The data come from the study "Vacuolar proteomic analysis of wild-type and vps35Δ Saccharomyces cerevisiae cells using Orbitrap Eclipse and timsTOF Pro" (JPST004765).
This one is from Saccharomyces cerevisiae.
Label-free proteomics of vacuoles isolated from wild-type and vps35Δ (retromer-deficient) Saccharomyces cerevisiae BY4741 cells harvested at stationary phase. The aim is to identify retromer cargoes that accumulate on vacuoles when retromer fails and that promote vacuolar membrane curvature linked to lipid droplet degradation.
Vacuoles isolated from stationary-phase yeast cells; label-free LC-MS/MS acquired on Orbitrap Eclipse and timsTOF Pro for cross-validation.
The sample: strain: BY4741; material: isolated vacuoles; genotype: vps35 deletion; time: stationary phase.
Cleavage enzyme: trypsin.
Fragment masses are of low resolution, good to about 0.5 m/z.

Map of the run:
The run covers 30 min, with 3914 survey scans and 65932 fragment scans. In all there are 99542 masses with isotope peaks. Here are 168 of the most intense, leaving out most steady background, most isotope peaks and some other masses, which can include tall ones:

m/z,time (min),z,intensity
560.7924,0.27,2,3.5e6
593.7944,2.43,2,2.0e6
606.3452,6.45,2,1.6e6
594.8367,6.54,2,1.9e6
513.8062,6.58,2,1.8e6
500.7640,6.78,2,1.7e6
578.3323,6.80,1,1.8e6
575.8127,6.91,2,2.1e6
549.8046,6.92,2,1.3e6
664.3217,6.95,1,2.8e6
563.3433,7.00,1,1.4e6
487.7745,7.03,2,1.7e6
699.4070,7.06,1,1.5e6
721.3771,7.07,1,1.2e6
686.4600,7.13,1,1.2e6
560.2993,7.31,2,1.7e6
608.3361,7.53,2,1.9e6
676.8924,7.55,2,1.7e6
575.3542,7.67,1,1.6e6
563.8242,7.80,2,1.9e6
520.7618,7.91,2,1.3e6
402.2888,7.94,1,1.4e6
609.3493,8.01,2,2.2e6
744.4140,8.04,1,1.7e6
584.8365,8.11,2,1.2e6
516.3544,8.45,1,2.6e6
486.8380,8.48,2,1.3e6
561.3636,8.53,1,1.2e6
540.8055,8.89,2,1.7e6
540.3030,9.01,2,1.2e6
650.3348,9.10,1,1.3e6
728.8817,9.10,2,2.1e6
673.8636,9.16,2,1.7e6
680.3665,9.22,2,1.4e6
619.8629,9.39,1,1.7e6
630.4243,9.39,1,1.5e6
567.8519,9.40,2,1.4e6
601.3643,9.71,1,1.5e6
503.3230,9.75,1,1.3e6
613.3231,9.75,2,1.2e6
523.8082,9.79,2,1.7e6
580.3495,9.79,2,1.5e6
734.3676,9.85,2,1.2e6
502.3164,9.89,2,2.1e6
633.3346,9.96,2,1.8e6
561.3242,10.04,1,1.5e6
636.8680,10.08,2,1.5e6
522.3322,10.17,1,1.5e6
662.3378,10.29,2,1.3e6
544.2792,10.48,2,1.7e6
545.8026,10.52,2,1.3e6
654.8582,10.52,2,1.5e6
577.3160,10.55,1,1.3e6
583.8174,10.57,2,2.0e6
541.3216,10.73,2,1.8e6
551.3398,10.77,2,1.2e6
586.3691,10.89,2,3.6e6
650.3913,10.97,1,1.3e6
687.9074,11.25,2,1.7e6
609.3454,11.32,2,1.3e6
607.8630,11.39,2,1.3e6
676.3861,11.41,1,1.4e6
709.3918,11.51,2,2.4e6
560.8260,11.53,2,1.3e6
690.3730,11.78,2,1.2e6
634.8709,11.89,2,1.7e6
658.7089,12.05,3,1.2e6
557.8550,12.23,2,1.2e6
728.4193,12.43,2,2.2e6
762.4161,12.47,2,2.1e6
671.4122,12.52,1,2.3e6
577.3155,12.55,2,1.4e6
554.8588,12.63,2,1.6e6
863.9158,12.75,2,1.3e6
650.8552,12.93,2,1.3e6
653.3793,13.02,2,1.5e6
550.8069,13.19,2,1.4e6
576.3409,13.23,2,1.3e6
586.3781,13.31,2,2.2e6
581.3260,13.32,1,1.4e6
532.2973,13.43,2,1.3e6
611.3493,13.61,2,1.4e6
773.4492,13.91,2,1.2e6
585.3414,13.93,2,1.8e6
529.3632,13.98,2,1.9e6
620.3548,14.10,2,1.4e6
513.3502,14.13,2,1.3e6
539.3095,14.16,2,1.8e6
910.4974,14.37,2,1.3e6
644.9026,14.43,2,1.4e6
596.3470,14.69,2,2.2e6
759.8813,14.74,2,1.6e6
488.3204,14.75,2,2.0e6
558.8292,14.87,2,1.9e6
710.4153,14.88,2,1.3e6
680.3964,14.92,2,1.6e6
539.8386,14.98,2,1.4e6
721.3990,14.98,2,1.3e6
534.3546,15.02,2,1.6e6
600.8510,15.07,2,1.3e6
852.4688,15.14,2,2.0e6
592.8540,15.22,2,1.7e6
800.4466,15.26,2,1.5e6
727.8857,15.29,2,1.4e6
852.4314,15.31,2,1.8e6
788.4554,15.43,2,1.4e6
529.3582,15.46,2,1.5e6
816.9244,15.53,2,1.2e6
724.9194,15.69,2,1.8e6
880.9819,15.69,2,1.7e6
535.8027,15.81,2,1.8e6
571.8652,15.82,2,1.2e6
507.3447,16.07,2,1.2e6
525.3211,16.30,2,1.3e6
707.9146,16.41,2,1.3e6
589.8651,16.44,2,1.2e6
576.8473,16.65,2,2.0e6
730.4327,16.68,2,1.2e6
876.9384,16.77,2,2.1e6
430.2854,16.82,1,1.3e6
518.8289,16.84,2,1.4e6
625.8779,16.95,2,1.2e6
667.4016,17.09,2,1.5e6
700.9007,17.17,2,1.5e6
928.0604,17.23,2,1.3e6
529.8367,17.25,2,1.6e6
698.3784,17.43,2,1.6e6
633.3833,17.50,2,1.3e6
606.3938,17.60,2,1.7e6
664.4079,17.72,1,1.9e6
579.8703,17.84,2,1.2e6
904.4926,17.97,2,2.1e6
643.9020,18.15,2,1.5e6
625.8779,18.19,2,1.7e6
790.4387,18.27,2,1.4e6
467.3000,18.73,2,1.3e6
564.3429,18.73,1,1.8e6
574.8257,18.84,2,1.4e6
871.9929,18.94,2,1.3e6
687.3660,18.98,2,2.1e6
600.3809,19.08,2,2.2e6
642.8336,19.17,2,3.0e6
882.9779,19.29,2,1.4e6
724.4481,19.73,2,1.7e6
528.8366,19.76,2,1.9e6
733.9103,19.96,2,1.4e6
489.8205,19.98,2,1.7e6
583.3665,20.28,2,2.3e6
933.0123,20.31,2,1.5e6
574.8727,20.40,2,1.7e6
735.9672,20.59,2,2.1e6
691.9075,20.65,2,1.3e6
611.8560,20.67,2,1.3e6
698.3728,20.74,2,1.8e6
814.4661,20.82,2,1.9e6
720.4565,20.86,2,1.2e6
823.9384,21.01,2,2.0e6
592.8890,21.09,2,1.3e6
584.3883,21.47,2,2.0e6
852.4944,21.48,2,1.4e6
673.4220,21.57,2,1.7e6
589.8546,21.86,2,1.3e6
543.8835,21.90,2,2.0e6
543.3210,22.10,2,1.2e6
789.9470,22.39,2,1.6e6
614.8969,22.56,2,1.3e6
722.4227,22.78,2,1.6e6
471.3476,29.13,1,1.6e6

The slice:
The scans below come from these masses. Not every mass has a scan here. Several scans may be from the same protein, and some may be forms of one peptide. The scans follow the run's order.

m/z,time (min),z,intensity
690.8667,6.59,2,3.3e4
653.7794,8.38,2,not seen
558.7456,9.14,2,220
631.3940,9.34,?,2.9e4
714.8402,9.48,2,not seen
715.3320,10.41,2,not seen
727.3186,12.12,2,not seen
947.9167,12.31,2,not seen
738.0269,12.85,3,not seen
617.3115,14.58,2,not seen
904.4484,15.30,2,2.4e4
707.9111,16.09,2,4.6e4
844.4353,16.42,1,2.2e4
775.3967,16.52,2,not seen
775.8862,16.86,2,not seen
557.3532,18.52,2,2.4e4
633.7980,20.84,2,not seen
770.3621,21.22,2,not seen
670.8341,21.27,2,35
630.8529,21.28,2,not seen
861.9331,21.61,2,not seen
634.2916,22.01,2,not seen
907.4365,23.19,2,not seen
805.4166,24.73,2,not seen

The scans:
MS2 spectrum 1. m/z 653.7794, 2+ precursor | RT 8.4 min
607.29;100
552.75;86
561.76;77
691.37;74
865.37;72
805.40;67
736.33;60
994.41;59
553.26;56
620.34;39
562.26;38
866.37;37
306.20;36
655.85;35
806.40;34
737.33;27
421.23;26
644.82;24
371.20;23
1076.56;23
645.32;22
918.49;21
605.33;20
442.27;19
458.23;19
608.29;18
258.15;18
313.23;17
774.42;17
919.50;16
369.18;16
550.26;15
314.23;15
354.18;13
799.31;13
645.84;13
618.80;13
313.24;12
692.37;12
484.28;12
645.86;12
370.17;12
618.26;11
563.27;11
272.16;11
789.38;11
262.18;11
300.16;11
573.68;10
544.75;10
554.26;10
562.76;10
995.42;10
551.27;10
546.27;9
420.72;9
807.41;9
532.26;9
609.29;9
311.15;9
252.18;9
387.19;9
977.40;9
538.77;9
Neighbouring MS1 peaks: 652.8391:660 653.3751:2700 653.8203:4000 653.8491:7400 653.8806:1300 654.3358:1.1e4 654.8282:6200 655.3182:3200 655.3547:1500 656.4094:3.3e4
Ion assignments: y2 +MR at 306.20, y3 +D at 421.23, y4 +E at 550.26, y5 +G at 607.29, y6 +E at 736.33, y7 +E at 865.37, y8 +E at 994.41, y9++ +Q at 561.76, y10++ +I at 618.26, b3 +AIQ at 313.23, b4 +E at 442.27, y4-H2O at 532.26, y8-NH3 at 977.40, b5-H2O at 553.26, prec-H2O++ at 644.82, y5 13C at 608.29, y6 13C at 737.33, y7 13C at 866.37, y8 13C at 995.42
Interpretation: AIQEEEGEDMR - 0.99
From: Uncharacterized protein YMR206W (YMR206W, Q03695)

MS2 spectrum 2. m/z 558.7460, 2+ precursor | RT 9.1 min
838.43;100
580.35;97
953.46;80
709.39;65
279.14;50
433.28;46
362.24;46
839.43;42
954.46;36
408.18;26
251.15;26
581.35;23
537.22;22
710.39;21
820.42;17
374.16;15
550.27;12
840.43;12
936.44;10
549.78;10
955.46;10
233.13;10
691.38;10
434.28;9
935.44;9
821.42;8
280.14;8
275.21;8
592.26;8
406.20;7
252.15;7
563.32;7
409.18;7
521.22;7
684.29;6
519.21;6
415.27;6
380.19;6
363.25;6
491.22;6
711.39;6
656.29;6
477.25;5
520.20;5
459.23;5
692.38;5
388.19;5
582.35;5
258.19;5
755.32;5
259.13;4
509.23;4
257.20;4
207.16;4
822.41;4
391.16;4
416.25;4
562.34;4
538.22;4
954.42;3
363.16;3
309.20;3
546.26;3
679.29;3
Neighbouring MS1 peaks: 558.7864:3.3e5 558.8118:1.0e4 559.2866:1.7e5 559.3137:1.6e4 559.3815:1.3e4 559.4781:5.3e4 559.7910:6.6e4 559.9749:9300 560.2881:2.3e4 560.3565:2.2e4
Ion assignments: y2 +QK at 275.21, y3 +S at 362.24, y4 +A at 433.28, y5 +F at 580.35, y6 +E at 709.39, y7 +E at 838.43, y8 +D at 953.46, y8++ at 477.25, b2 +YD at 279.14, b3 +E at 408.18, b4 +E at 537.22, b5 +F at 684.29, b6 +A at 755.32, y2-H2O at 257.20, y2-NH3 at 258.19, y4-H2O at 415.27, y5-H2O at 562.34, y5-NH3 at 563.32, y6-H2O at 691.38, y7-H2O at 820.42, y8-H2O at 935.44, y8-NH3 at 936.44, b4-H2O at 519.21, a2 at 251.15, a3 at 380.19, a4 at 509.23, a5 at 656.29, prec-H2O++ at 549.78, y3 13C at 363.16, b3 13C at 409.18, y4 13C at 434.28, b4 13C at 538.22, y5 13C at 581.35, y6 13C at 710.39, y7 13C at 839.43, y8 13C at 954.42
Interpretation: YDEEFASQK - 0.99
From: Carboxypeptidase Y (PRC1, P00729)

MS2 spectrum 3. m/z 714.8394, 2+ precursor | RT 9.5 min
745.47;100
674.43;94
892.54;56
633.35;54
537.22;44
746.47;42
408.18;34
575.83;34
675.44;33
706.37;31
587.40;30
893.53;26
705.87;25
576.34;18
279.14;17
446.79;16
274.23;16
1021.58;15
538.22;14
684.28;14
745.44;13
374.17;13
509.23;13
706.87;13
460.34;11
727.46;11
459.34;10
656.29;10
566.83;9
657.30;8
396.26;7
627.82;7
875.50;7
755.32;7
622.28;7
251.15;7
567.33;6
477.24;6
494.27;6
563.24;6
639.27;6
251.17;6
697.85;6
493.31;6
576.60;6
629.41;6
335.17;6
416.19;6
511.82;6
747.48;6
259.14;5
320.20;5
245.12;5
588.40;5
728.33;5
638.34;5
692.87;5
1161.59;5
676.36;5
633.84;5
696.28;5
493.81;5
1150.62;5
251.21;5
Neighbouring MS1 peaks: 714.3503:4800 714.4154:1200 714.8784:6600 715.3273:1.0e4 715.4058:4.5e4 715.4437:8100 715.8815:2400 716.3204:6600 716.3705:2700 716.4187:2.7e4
Against scan 2, the neutral mass is about 312.19 Da heavier. The peaks in common include scan 2's b2, b3, b4, b5 and b6. Moved by the same mass: that scan's y2 to 587.40 (y4 here), y3 to 674.43 (y5 here), y4 to 745.47 (y6 here), y5 to 892.54 (y7 here), y6 to 1021.58 (y8 here).
Ion assignments: y2 +VR at 274.23, y3 +K[Carbamidomethyl] at 459.34, y4 +Q at 587.40, y5 +S at 674.43, y6 +A at 745.47, y7 +F at 892.54, y7++ at 446.79, y8 +E at 1021.58, y9 +E at 1150.62, y9++ at 575.83, y10++ +D at 633.35, b2 +YD at 279.14, b3 +E at 408.18, b4 +E at 537.22, b5 +F at 684.28, b6 +A at 755.32, y6-H2O at 727.46, y7-NH3 at 875.50, y9-H2O++ at 566.83, a2 at 251.15, a4 at 509.23, a5 at 656.29, prec-H2O++ at 705.87, b4 13C at 538.22, y4 13C at 588.40, y5 13C at 675.44, y6-H2O 13C at 728.33, y6 13C at 746.47, y7 13C at 893.53
Interpretation: YDEEFASQK[Carbamidomethyl]VR - 0.90
From: Carboxypeptidase Y (PRC1, P00729)

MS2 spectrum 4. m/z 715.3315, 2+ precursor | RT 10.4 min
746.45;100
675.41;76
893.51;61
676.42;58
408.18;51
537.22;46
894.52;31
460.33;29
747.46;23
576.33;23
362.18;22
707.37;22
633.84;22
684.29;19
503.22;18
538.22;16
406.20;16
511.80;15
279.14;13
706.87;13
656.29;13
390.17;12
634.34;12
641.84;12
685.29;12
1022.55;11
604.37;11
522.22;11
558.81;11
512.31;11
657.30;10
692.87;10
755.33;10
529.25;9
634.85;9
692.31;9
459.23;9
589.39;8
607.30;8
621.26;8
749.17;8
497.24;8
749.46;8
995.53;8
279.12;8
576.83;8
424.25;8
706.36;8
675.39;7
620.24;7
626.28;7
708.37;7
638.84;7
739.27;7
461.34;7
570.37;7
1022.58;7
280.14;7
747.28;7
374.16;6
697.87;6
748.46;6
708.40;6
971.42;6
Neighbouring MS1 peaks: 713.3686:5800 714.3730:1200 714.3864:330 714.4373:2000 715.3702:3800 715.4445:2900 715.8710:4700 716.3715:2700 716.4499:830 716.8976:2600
Relative to scan 3, this peptide measures about 0.98 Da heavier. Recurring here: scan 3's b2, b3, b4, b5, b6, y9++ and y10++.
Ion assignments: y3 +K[Carboxymethyl]VR at 460.33, y5 +SQ at 675.41, y6 +A at 746.45, y7 +F at 893.51, y8 +E at 1022.55, y8++ at 511.80, y9++ +E at 576.33, y10++ +D at 633.84, b2 +YD at 279.14, b3 +E at 408.18, b4 +E at 537.22, b5 +F at 684.29, b6 +A at 755.33, y4-H2O at 570.37, b3-H2O at 390.17, a5 at 656.29, prec-H2O++ at 706.36, y3 13C at 461.34, b4 13C at 538.22, y6 13C at 747.28, y7 13C at 894.52
Interpretation: YDEEFASQK[Carboxymethyl]VR - 0.70
From: Carboxypeptidase Y (PRC1, P00729), if the peptide is right

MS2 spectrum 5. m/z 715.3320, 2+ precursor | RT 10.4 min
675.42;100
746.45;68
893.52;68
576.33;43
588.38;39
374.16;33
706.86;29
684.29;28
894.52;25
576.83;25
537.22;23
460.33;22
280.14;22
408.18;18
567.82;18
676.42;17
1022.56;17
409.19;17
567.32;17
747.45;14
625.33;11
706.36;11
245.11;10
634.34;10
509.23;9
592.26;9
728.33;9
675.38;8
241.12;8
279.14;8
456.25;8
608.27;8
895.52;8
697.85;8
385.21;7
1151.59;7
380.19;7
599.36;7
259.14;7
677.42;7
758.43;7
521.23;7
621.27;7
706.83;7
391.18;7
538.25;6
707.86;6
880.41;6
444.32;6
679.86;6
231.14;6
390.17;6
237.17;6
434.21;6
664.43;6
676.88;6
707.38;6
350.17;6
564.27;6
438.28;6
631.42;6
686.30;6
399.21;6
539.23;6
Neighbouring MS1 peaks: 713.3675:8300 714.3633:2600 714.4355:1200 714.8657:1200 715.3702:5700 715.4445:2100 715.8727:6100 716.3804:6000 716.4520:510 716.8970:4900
Relative to scan 3, the neutral mass is about 0.99 Da heavier. Shared peaks include that scan's b2, b3, b4, b5 and y9++.
Ion assignments: y3 +K[Carboxymethyl]VR at 460.33, y4 +Q at 588.38, y5 +S at 675.42, y6 +A at 746.45, y6++ at 374.16, y7 +F at 893.52, y8 +E at 1022.56, y9 +E at 1151.59, y9++ at 576.33, b2 +YD at 279.14, b3 +E at 408.18, b4 +E at 537.22, b5 +F at 684.29, y9-H2O++ at 567.32, b3-H2O at 390.17, b3-NH3 at 391.18, a3 at 380.19, a4 at 509.23, prec-H2O++ at 706.36, b4 13C at 538.25, y5 13C at 676.42, y6 13C at 747.45, y7 13C at 894.52
Interpretation: YDEEFASQK[Carboxymethyl]VR - 0.70
From: Carboxypeptidase Y (PRC1, P00729), if the peptide is right

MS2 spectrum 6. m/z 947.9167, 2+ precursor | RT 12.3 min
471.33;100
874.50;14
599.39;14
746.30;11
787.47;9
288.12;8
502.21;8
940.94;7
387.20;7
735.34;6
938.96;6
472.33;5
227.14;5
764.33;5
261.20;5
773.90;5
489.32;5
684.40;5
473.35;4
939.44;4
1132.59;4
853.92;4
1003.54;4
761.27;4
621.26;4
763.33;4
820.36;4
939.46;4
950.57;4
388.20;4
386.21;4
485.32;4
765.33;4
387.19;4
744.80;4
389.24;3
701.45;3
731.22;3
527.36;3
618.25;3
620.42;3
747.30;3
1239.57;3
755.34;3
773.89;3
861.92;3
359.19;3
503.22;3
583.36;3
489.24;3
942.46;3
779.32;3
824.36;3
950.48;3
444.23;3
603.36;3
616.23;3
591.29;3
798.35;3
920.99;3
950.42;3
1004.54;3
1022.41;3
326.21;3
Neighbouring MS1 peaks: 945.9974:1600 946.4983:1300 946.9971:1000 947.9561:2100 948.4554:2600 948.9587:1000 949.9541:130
Ion assignments: y2 +NK at 261.20, y4 +PI at 471.33, y5 +Q at 599.39, y7 +ST at 787.47, y8 +S at 874.50, y9 +E at 1003.54, y10 +E at 1132.59, y15++ at 861.92, b3 +DGD at 288.12, b4 +V at 387.20, b5 +D at 502.21, b6 +N at 616.23, b7 +F at 763.33, b7-NH3 at 746.30, a4 at 359.19, a7 at 735.34, prec-H2O++ at 938.96, y4 13C at 472.33, b5 13C at 503.22, b7-NH3 13C at 747.30, y9 13C at 1004.54
Interpretation: DGDVDNFEESSTQPINK - 0.99
From: Chitin synthase 3 (CHS3, P29465)

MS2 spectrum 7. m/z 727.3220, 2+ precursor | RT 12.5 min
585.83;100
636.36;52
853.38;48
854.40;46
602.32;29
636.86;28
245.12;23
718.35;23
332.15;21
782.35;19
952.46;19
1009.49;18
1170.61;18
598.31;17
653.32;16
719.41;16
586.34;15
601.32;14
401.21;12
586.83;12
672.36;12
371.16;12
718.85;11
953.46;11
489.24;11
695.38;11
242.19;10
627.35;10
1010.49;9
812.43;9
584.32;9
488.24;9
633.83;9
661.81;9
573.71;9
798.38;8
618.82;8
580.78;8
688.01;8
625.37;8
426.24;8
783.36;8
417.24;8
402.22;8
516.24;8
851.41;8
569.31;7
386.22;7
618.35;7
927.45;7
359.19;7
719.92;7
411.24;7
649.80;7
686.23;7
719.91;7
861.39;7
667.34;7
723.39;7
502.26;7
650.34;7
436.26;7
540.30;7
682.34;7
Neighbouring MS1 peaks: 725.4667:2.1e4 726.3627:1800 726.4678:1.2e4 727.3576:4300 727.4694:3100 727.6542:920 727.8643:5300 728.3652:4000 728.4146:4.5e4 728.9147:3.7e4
Ion assignments: y5 at 653.32, y6 +E at 782.35, y7 +A at 853.38, y8 +V at 952.46, y9 +G at 1009.49, y11++ +DE at 627.35, b5 at 502.26, b6 +V at 601.32, b7 +A at 672.36, y2-NH3 at 245.12, y5-NH3 at 636.36, y11-H2O++ at 618.35, a4 at 417.24, prec-H2O++ at 718.35, y8 13C at 953.46, y9 13C at 1010.49
Interpretation: ISDEGVAEDEFDK - 0.99
From: Chitin synthase 3 (CHS3, P29465)

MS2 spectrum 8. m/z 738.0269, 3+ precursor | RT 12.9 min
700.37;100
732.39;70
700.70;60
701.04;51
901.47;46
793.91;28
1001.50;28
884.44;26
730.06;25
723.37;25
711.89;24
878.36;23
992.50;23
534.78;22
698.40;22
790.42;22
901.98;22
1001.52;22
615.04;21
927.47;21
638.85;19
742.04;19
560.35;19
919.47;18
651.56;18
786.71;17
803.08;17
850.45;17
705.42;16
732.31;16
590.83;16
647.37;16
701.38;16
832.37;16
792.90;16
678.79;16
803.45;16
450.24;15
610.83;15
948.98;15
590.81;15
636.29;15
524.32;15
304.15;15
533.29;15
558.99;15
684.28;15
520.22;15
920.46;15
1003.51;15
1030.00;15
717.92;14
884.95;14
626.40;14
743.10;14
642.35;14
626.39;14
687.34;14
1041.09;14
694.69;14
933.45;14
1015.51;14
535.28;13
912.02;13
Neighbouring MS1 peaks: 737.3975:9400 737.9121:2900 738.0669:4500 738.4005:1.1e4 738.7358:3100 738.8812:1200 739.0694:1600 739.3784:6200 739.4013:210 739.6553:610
Ion assignments: y8 at 790.42, y9 +E at 919.47, y12++ +NHL at 642.35, y15++ +SSE at 793.91, y16++ +I at 850.45, y19++ +SNT at 1001.50, y20+++ +P at 700.37, b6 at 626.40, b11++ at 590.83, b12++ +L at 647.37, b13++ +E at 711.89, prec-H2O+++ at 732.39
Interpretation: LPSNTISSENHLEEGSALADK - 0.90
From: HDA1 complex subunit 2 (HDA2, Q06629)

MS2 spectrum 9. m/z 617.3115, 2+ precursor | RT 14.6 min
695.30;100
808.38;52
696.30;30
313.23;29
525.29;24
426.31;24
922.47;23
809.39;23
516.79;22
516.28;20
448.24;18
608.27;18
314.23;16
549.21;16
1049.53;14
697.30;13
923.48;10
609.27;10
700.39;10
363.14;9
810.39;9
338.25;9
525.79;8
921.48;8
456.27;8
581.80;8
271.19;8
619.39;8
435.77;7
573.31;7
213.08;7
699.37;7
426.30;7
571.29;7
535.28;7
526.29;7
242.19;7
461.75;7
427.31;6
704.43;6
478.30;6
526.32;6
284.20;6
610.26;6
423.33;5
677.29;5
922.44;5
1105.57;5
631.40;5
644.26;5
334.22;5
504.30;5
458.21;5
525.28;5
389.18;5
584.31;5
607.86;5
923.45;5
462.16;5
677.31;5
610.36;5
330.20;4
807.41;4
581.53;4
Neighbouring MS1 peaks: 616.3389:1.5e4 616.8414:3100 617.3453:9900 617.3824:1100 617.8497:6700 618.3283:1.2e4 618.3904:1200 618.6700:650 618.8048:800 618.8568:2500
Ion assignments: y4 at 448.24, y5 +C[Carbamidomethyl] at 608.27, y6 +S at 695.30, y7 +I at 808.38, y8 +L at 921.48, y9 +Q at 1049.53, y9++ at 525.29, y10++ +L at 581.80, b3 +ALQ at 313.23, b4 +L at 426.31, y6-H2O at 677.29, y9-H2O++ at 516.28, b4 13C at 427.31, y6 13C at 696.30, y7 13C at 809.39, y8 13C at 922.44
Interpretation: ALQLISC[Carbamidomethyl]DADK - 0.99
From: Stretch-activated cation channel MID1 (MID1, P41821)

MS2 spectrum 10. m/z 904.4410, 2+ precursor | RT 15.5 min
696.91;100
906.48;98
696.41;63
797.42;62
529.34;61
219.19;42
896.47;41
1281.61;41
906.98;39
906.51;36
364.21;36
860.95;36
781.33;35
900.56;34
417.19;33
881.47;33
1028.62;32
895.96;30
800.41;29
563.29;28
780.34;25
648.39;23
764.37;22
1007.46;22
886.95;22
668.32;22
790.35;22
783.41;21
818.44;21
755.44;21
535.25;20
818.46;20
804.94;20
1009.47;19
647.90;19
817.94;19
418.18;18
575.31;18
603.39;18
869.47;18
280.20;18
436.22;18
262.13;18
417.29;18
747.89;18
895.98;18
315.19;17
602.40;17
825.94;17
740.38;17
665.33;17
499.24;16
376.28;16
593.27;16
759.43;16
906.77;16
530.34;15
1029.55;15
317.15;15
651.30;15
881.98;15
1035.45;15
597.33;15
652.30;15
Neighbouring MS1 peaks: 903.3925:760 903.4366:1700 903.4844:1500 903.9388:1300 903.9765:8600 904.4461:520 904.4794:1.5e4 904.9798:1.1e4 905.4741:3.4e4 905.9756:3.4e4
Ion assignments: y2 +SR at 262.13, y5 +NIL at 602.40, y8 +VQA at 900.56, y9 +Q at 1028.62, y11++ +HE at 647.90, y12++ +P at 696.41, b3 +[Acetyl]-MEN at 417.19, b5 +PH at 651.30, b6 +E at 780.34, b8 +QV at 1007.46, y9 13C at 1029.55
Interpretation: [Acetyl]-MENPHEQVQANILSR - 0.99
From: DASH complex subunit DAD4 (DAD4, P69851)

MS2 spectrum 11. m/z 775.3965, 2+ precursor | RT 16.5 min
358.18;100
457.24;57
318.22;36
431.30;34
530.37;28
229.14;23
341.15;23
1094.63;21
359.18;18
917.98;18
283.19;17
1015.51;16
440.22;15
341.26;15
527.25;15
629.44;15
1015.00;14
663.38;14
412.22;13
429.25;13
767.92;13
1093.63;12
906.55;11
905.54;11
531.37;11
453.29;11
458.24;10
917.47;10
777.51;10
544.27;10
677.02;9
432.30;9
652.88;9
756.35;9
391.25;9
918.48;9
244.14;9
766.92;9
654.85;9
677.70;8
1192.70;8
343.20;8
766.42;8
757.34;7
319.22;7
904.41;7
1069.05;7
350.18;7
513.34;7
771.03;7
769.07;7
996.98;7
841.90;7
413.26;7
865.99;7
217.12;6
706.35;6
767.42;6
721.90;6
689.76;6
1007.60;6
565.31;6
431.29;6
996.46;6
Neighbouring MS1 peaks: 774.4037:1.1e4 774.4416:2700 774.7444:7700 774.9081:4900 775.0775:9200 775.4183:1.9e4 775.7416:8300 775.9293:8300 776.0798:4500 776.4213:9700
Ion assignments: y3 +NGK at 318.22, y4 +I at 431.30, y5 +V at 530.37, y6 +V at 629.44, y8 +EF at 905.54, y8++ at 453.29, y10 +ST at 1093.63, y11 +V at 1192.70, b2 +NN at 229.14, b3 +E at 358.18, b4 +V at 457.24, b5 +S at 544.27, y5-NH3 at 513.34, b3-NH3 at 341.15, b4-NH3 at 440.22, b5-NH3 at 527.25, b7-H2O at 756.35, b8-NH3 at 904.41, a4 at 429.25, prec-H2O++ at 766.42, b3 13C at 359.18, y4 13C at 432.30, b4 13C at 458.24, y5 13C at 531.37
Interpretation: NNEVSTEFVVINGK - 0.99
From: Chitin synthase 3 (CHS3, P29465)

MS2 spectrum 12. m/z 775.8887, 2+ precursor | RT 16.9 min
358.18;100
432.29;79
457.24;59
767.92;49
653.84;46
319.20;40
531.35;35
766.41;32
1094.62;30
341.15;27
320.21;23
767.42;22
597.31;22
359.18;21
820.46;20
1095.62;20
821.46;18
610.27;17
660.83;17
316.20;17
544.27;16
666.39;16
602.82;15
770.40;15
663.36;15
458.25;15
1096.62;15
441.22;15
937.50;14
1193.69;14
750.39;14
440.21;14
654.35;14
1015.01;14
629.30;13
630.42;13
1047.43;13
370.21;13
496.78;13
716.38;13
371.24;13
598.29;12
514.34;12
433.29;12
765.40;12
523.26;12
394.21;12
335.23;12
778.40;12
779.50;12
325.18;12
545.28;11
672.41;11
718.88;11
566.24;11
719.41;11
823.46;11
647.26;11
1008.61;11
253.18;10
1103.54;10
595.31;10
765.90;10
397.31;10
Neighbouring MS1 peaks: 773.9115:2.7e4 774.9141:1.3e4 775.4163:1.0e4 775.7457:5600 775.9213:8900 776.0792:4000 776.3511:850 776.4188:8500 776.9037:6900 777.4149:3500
Against scan 11, the neutral mass is about 0.98 Da heavier. The peaks in common include that scan's b3, b4 and b5.
Ion assignments: y3 +N[Deamidated]GK at 319.20, y4 +I at 432.29, y5 +V at 531.35, y6 +V at 630.42, y10 at 1094.62, y11 +V at 1193.69, y11++ at 597.31, y13++ +NE at 718.88, b3 +NNE at 358.18, b4 +V at 457.24, b5 +S at 544.27, y5-NH3 at 514.34, b3-NH3 at 341.15, b4-NH3 at 440.21, prec-H2O++ at 766.41, b3 13C at 359.18, y4 13C at 433.29, b4 13C at 458.25, y10 13C at 1095.62
Interpretation: NNEVSTEFVVIN[Deamidated]GK - 0.90
From: Chitin synthase 3 (CHS3, P29465)

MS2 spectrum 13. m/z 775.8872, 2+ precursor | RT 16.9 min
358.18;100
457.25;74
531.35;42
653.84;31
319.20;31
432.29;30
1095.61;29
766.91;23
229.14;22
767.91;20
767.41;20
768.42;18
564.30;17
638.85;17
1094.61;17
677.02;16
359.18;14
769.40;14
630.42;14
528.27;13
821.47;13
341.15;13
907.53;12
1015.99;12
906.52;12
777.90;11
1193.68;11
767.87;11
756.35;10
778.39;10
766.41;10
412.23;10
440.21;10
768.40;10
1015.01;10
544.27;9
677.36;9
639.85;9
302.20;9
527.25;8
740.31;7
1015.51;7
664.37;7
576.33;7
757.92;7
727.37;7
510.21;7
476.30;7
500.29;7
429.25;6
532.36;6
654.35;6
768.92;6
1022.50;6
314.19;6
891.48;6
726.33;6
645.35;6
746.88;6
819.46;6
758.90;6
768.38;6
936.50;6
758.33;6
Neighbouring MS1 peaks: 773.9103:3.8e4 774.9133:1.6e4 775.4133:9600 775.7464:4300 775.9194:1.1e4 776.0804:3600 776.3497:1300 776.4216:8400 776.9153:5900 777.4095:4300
The same precursor as scan 12 and at about the same time. The peaks in common include that scan's b4, b5, y3, y4, y5, y6, y10 and y11.
Ion assignments: y3 +N[Deamidated]GK at 319.20, y4 +I at 432.29, y5 +V at 531.35, y6 +V at 630.42, y8 +EF at 906.52, y10 +ST at 1094.61, y11 +V at 1193.68, b2 +NN at 229.14, b3 +E at 358.18, b4 +V at 457.25, b5 +S at 544.27, b6 +T at 645.35, y3-NH3 at 302.20, b3-NH3 at 341.15, b4-NH3 at 440.21, b5-NH3 at 527.25, b7-H2O at 756.35, a4 at 429.25, prec-H2O++ at 766.91, b3 13C at 359.18, y5 13C at 532.36
Interpretation: NNEVSTEFVVIN[Deamidated]GK - 0.95
From: Chitin synthase 3 (CHS3, P29465)

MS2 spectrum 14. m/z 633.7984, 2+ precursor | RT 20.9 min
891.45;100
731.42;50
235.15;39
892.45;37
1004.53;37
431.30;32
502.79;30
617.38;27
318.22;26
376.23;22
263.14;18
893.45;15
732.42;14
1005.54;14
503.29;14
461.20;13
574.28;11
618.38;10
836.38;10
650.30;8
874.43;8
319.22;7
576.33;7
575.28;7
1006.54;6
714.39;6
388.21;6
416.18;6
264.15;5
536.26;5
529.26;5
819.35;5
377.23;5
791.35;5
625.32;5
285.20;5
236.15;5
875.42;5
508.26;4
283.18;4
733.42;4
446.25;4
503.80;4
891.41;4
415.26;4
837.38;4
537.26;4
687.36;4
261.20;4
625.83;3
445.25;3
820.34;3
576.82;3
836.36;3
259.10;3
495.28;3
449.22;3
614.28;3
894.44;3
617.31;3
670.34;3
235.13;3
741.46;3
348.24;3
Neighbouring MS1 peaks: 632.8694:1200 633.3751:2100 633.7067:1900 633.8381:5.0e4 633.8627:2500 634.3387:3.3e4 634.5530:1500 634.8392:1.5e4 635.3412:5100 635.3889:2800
Ion assignments: y2 +NK at 261.20, y3 +G at 318.22, y4 +L at 431.30, y5 +W at 617.38, y6 +N at 731.42, y7 +C[Carbamidomethyl] at 891.45, y7++ at 446.25, y8 +I at 1004.53, y8++ at 502.79, y9++ +F at 576.33, b2 +DF at 263.14, b3 +I at 376.23, b4 +C[Carbamidomethyl] at 536.26, b5 +N at 650.30, b6 +W at 836.38, y6-NH3 at 714.39, y7-NH3 at 874.43, b6-NH3 at 819.35, a2 at 235.15, a3 at 348.24, a4 at 508.26, b3 13C at 377.23, y5 13C at 618.38, y6 13C at 732.42, b6-NH3 13C at 820.34, b6 13C at 837.38, y7-NH3 13C at 875.42, y7 13C at 892.45, y8 13C at 1005.54
Interpretation: DFIC[Carbamidomethyl]NWLGNK - 0.99
From: Carboxypeptidase Y (PRC1, P00729)

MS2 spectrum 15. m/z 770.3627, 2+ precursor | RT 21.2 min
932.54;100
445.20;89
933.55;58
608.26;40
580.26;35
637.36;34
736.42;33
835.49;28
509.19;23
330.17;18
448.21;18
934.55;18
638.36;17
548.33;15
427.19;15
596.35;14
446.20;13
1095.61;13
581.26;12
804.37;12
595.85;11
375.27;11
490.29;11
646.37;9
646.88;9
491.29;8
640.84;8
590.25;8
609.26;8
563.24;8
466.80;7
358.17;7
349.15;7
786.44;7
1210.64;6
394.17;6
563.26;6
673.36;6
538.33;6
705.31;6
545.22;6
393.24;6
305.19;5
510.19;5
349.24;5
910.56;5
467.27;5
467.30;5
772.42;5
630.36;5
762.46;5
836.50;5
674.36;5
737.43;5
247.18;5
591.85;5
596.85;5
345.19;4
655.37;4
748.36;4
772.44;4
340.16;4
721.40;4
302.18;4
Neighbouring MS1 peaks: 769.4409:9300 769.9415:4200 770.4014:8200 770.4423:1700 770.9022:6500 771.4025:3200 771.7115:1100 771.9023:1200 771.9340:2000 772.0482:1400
Ion assignments: y3 +DLK at 375.27, y4 +D at 490.29, y5 +F at 637.36, y6 +V at 736.42, y7 +V at 835.49, y8 +P at 932.54, y8++ at 466.80, y9 +Y at 1095.61, y9++ at 548.33, y10 +D at 1210.64, y11++ +V at 655.37, b3 +DDV at 330.17, b4 +D at 445.20, b5 +Y at 608.26, b6 +P at 705.31, b7 +V at 804.37, y3-NH3 at 358.17, y11-H2O++ at 646.37, b4-H2O at 427.19, b5-H2O at 590.25, b7-H2O at 786.44, a3 at 302.18, a5 at 580.26, b4 13C at 446.20, b5 13C at 609.26, y5 13C at 638.36, y6 13C at 737.43, y7 13C at 836.50, y8 13C at 933.55
Interpretation: DDVDYPVVFDDLK - 0.99
From: Chitin synthase 3 (CHS3, P29465)

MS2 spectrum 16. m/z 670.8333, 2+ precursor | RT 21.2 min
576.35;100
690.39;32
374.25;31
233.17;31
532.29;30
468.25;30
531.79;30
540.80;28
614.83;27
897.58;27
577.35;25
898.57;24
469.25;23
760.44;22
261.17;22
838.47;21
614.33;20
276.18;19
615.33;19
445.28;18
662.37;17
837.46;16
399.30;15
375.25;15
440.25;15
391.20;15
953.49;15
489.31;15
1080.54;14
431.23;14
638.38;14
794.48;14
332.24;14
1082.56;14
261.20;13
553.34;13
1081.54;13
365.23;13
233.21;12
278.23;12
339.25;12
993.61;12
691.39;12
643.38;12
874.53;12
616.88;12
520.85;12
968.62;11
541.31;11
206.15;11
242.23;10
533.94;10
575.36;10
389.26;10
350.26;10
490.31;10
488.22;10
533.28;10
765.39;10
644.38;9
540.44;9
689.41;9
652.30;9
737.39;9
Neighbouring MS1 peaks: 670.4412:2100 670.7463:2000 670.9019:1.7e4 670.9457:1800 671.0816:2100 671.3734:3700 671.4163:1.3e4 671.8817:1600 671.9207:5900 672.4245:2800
Ion assignments: y3 +ANK at 332.24, y5 +PF at 576.35, y6 +N at 690.39, y7 +F at 837.46, y9++ +QD at 540.80, y10++ +F at 614.33, b3 +LFQ at 389.26, b6 +DFN at 765.39, a2 at 233.17, y2 or b2 at 261.17, y9 or b9 at 1080.54, y5 13C at 577.35, y6 13C at 691.39
Interpretation: LFQDFNPFANK - 0.99
From: Stretch-activated cation channel MID1 (MID1, P41821)

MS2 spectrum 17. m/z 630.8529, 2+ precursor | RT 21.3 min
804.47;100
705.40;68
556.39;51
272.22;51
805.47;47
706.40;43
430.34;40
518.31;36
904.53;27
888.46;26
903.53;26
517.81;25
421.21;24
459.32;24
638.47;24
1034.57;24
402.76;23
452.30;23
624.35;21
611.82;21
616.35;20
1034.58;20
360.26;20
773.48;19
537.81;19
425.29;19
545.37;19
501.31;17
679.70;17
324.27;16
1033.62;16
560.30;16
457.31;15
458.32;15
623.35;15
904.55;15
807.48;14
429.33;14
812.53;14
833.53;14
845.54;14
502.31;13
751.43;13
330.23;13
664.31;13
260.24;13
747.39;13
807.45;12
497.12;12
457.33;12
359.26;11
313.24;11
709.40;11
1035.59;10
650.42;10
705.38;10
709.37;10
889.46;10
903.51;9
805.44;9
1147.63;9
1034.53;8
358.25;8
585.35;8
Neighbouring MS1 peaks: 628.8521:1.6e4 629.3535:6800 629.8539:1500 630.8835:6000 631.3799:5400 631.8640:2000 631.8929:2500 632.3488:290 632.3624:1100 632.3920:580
Ion assignments: y2 +IK at 260.24, y4 +GL at 430.34, y5 +D at 545.37, y6 +C[Carbamidomethyl] at 705.40, y7 +V at 804.47, y7++ at 402.76, y8 +V at 903.53, y8++ at 452.30, y9 +M at 1034.57, y9++ at 517.81, y10 +L at 1147.63, b3 +LLM at 358.25, b4 +V at 457.31, b5 +V at 556.39, b8 +C[Carbamidomethyl]DG at 888.46, a3 at 330.23, a4 at 429.33, y7 13C at 805.44, b8 13C at 889.46
Interpretation: LLMVVC[Carbamidomethyl]DGLIK - 0.99
From: Chitin synthase 3 (CHS3, P29465)

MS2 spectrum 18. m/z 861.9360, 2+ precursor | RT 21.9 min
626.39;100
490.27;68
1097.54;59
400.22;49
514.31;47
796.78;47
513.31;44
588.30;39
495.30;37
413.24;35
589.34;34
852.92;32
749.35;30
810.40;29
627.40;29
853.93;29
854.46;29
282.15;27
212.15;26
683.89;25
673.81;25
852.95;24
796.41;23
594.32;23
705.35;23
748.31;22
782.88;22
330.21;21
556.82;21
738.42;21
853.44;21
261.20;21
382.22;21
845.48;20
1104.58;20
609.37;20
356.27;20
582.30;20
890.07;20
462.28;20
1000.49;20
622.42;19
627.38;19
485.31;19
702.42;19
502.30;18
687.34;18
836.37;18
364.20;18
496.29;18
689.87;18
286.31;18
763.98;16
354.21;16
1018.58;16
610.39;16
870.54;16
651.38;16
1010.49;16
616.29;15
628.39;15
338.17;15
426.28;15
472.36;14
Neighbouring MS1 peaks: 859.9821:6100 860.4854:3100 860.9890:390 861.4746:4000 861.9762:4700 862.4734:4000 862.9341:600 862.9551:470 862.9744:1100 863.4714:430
Ion assignments: y2 +NK at 261.20, y4 +FW at 594.32, y8 at 1000.49, y9 +P at 1097.54, b2 +NP at 212.15, b4 +ST at 400.22, b5 +L at 513.31, b6 +L at 626.39, b3-NH3 at 282.15, b4-H2O at 382.22, b5-H2O at 495.30, b6-NH3 at 609.37, b7-H2O at 705.35, a5 at 485.31, prec-H2O++ at 852.92, b6 13C at 627.38
Interpretation: NPSTLLPTSSMFWNK - 0.65
From: Chitin synthase 3 (CHS3, P29465), if the peptide is right

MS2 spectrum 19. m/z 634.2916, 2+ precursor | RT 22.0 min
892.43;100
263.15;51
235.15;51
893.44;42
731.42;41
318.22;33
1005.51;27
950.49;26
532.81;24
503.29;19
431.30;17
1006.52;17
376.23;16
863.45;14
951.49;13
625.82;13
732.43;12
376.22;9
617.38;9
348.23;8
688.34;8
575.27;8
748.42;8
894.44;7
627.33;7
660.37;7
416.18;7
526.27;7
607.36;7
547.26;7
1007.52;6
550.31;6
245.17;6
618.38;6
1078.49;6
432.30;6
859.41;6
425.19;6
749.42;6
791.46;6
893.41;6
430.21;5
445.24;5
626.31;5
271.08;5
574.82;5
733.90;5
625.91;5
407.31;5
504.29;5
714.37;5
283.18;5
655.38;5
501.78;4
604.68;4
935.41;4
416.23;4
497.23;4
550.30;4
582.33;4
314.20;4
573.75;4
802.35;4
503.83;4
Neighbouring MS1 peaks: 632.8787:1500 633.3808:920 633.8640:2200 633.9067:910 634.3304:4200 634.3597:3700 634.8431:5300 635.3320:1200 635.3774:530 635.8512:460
Compared with scan 14, this peptide measures about 0.99 Da heavier. The peaks in common include that scan's b2, b3, y3, y4, y5 and y8++.
Ion assignments: y3 +GNK at 318.22, y4 +L at 431.30, y5 +W at 617.38, y6 +N[Deamidated] at 732.43, y7 +C[Carbamidomethyl] at 892.43, y8 +I at 1005.51, y8++ at 503.29, b2 +DF at 263.15, b3 +I at 376.23, b7 at 950.49, y6-H2O at 714.37, b2-H2O at 245.17, a2 at 235.15, a3 at 348.23, y4 13C at 432.30, y7 13C at 893.41, b7 13C at 951.49, y8 13C at 1006.52
Interpretation: DFIC[Carbamidomethyl]N[Deamidated]WLGNK - 0.95
From: Carboxypeptidase Y (PRC1, P00729)

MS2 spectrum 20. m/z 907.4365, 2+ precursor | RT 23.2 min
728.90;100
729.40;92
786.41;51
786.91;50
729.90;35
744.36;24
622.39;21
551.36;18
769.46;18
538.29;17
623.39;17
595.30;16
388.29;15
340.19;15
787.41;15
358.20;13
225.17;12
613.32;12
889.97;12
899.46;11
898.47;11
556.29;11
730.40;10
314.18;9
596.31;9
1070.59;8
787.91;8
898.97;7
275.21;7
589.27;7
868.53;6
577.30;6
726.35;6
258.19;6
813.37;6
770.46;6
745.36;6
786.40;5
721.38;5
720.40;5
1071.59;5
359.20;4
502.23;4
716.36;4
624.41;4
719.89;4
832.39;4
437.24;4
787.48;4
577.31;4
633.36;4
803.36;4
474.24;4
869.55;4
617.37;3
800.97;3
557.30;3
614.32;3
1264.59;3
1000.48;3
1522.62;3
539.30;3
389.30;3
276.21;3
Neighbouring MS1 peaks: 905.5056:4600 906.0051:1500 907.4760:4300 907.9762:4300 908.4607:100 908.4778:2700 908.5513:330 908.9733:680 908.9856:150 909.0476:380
Ion assignments: y2 +QK at 275.21, y3 +I at 388.29, y4 +Y at 551.36, y5 +A at 622.39, y6 +F at 769.46, y7 +V at 868.53, y9 +SD at 1070.59, y13++ at 728.90, y14++ +D at 786.41, b3 +EID at 358.20, b5 +PT at 556.29, b6 +G at 613.32, b7 +M at 744.36, y2-NH3 at 258.19, y13-H2O++ at 719.89, b2-H2O at 225.17, b3-H2O at 340.19, b4-H2O at 437.24, b5-H2O at 538.29, b6-H2O at 595.30, b7-H2O at 726.35, b8-H2O at 813.37, a7 at 716.36, a8 at 803.36, prec-H2O++ at 898.47, b3 13C at 359.20, y3 13C at 389.30, b5 13C at 557.30, b6 13C at 614.32, b7 13C at 745.36, y6 13C at 770.46, y7 13C at 869.55, y9 13C at 1071.59
Interpretation: EIDPTGMSDVFAYIQK - 0.99
From: 3-keto-steroid reductase ERG27 (ERG27, Q12452)

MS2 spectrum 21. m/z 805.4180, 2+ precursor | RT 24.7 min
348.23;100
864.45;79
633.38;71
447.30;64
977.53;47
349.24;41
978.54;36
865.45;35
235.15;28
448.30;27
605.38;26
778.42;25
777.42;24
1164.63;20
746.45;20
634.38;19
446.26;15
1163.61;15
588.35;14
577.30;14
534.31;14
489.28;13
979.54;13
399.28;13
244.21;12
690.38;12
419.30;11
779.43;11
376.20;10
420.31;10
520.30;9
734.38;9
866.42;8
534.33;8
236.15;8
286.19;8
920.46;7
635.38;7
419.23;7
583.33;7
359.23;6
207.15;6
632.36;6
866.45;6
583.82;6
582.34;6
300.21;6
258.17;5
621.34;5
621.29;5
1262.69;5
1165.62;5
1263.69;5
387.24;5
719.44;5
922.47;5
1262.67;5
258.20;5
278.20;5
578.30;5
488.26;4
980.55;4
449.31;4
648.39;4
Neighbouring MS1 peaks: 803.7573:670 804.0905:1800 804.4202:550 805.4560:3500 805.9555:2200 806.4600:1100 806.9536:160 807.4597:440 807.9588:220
Ion assignments: y2 +PK at 244.21, y3 +D at 359.23, y4 +S at 446.26, y5 +M at 577.30, y6 +I at 690.38, y7 +S at 777.42, y8 +S at 864.45, y9 +I at 977.53, y9++ at 489.28, y10 +W at 1163.61, y10++ at 582.34, y11 +V at 1262.69, b2 +AY at 235.15, b3 +I at 348.23, b4 +V at 447.30, b5 +W at 633.38, b6 +I at 746.45, b8 +SS at 920.46, b10 +IM at 1164.63, a2 at 207.15, a4 at 419.30, a5 at 605.38, b4 13C at 448.30, y5 13C at 578.30, b5 13C at 634.38, y8 13C at 865.45, y9 13C at 978.54, b10 13C at 1165.62, y11 13C at 1263.69
Interpretation: AYIVWISSIMSDPK - 0.99
From: 3-keto-steroid reductase ERG27 (ERG27, Q12452)

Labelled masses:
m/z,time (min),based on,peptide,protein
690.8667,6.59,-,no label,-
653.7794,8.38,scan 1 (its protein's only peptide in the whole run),AIQEEEGEDMR,YMR206W (rests on one peptide)
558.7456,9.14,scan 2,YDEEFASQK,PRC1
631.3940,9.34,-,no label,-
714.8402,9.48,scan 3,YDEEFASQK[Carbamidomethyl]VR,PRC1
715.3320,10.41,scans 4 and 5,YDEEFASQK[Carboxymethyl]VR (uncertain),"PRC1, if the peptide is right"
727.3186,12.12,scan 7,ISDEGVAEDEFDK,CHS3
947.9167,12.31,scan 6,DGDVDNFEESSTQPINK,CHS3
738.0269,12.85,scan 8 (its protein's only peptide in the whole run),LPSNTISSENHLEEGSALADK,HDA2 (rests on one peptide)
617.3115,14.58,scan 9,ALQLISC[Carbamidomethyl]DADK,MID1
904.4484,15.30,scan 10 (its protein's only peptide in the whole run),[Acetyl]-MENPHEQVQANILSR,DAD4 (rests on one peptide)
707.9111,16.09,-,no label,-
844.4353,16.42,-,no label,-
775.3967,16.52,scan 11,NNEVSTEFVVINGK,CHS3
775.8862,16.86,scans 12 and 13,NNEVSTEFVVIN[Deamidated]GK,CHS3
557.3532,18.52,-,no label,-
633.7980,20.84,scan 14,DFIC[Carbamidomethyl]NWLGNK,PRC1
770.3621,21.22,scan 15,DDVDYPVVFDDLK,CHS3
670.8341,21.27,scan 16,LFQDFNPFANK,MID1
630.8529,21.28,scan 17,LLMVVC[Carbamidomethyl]DGLIK,CHS3
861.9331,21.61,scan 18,NPSTLLPTSSMFWNK (uncertain),"CHS3, if the peptide is right"
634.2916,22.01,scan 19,DFIC[Carbamidomethyl]N[Deamidated]WLGNK,PRC1
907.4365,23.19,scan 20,EIDPTGMSDVFAYIQK,ERG27
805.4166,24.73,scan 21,AYIVWISSIMSDPK,ERG27

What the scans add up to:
- Scans 2, 3, 14 and 19: 3 peptides of Carboxypeptidase Y (PRC1, P00729). These scans cover residues 449-458 and 468-478 of its 532 residues. Scans 4 and 5 may belong here too.
- Scans 6, 7, 11, 12, 13, 15 and 17: 5 peptides of Chitin synthase 3 (CHS3, P29465). These scans cover residues 124-153, 237-250, 395-407 and 686-696 of its 1165 residues. Scan 18 may belong here too.
- Scans 9 and 16: 2 peptides of Stretch-activated cation channel MID1 (MID1, P41821). These scans cover residues 21-31 and 411-421 of its 548 residues.
- Scans 20 and 21: 2 peptides of 3-keto-steroid reductase ERG27 (ERG27, Q12452). These scans cover residues 173-186 and 312-327 of its 347 residues.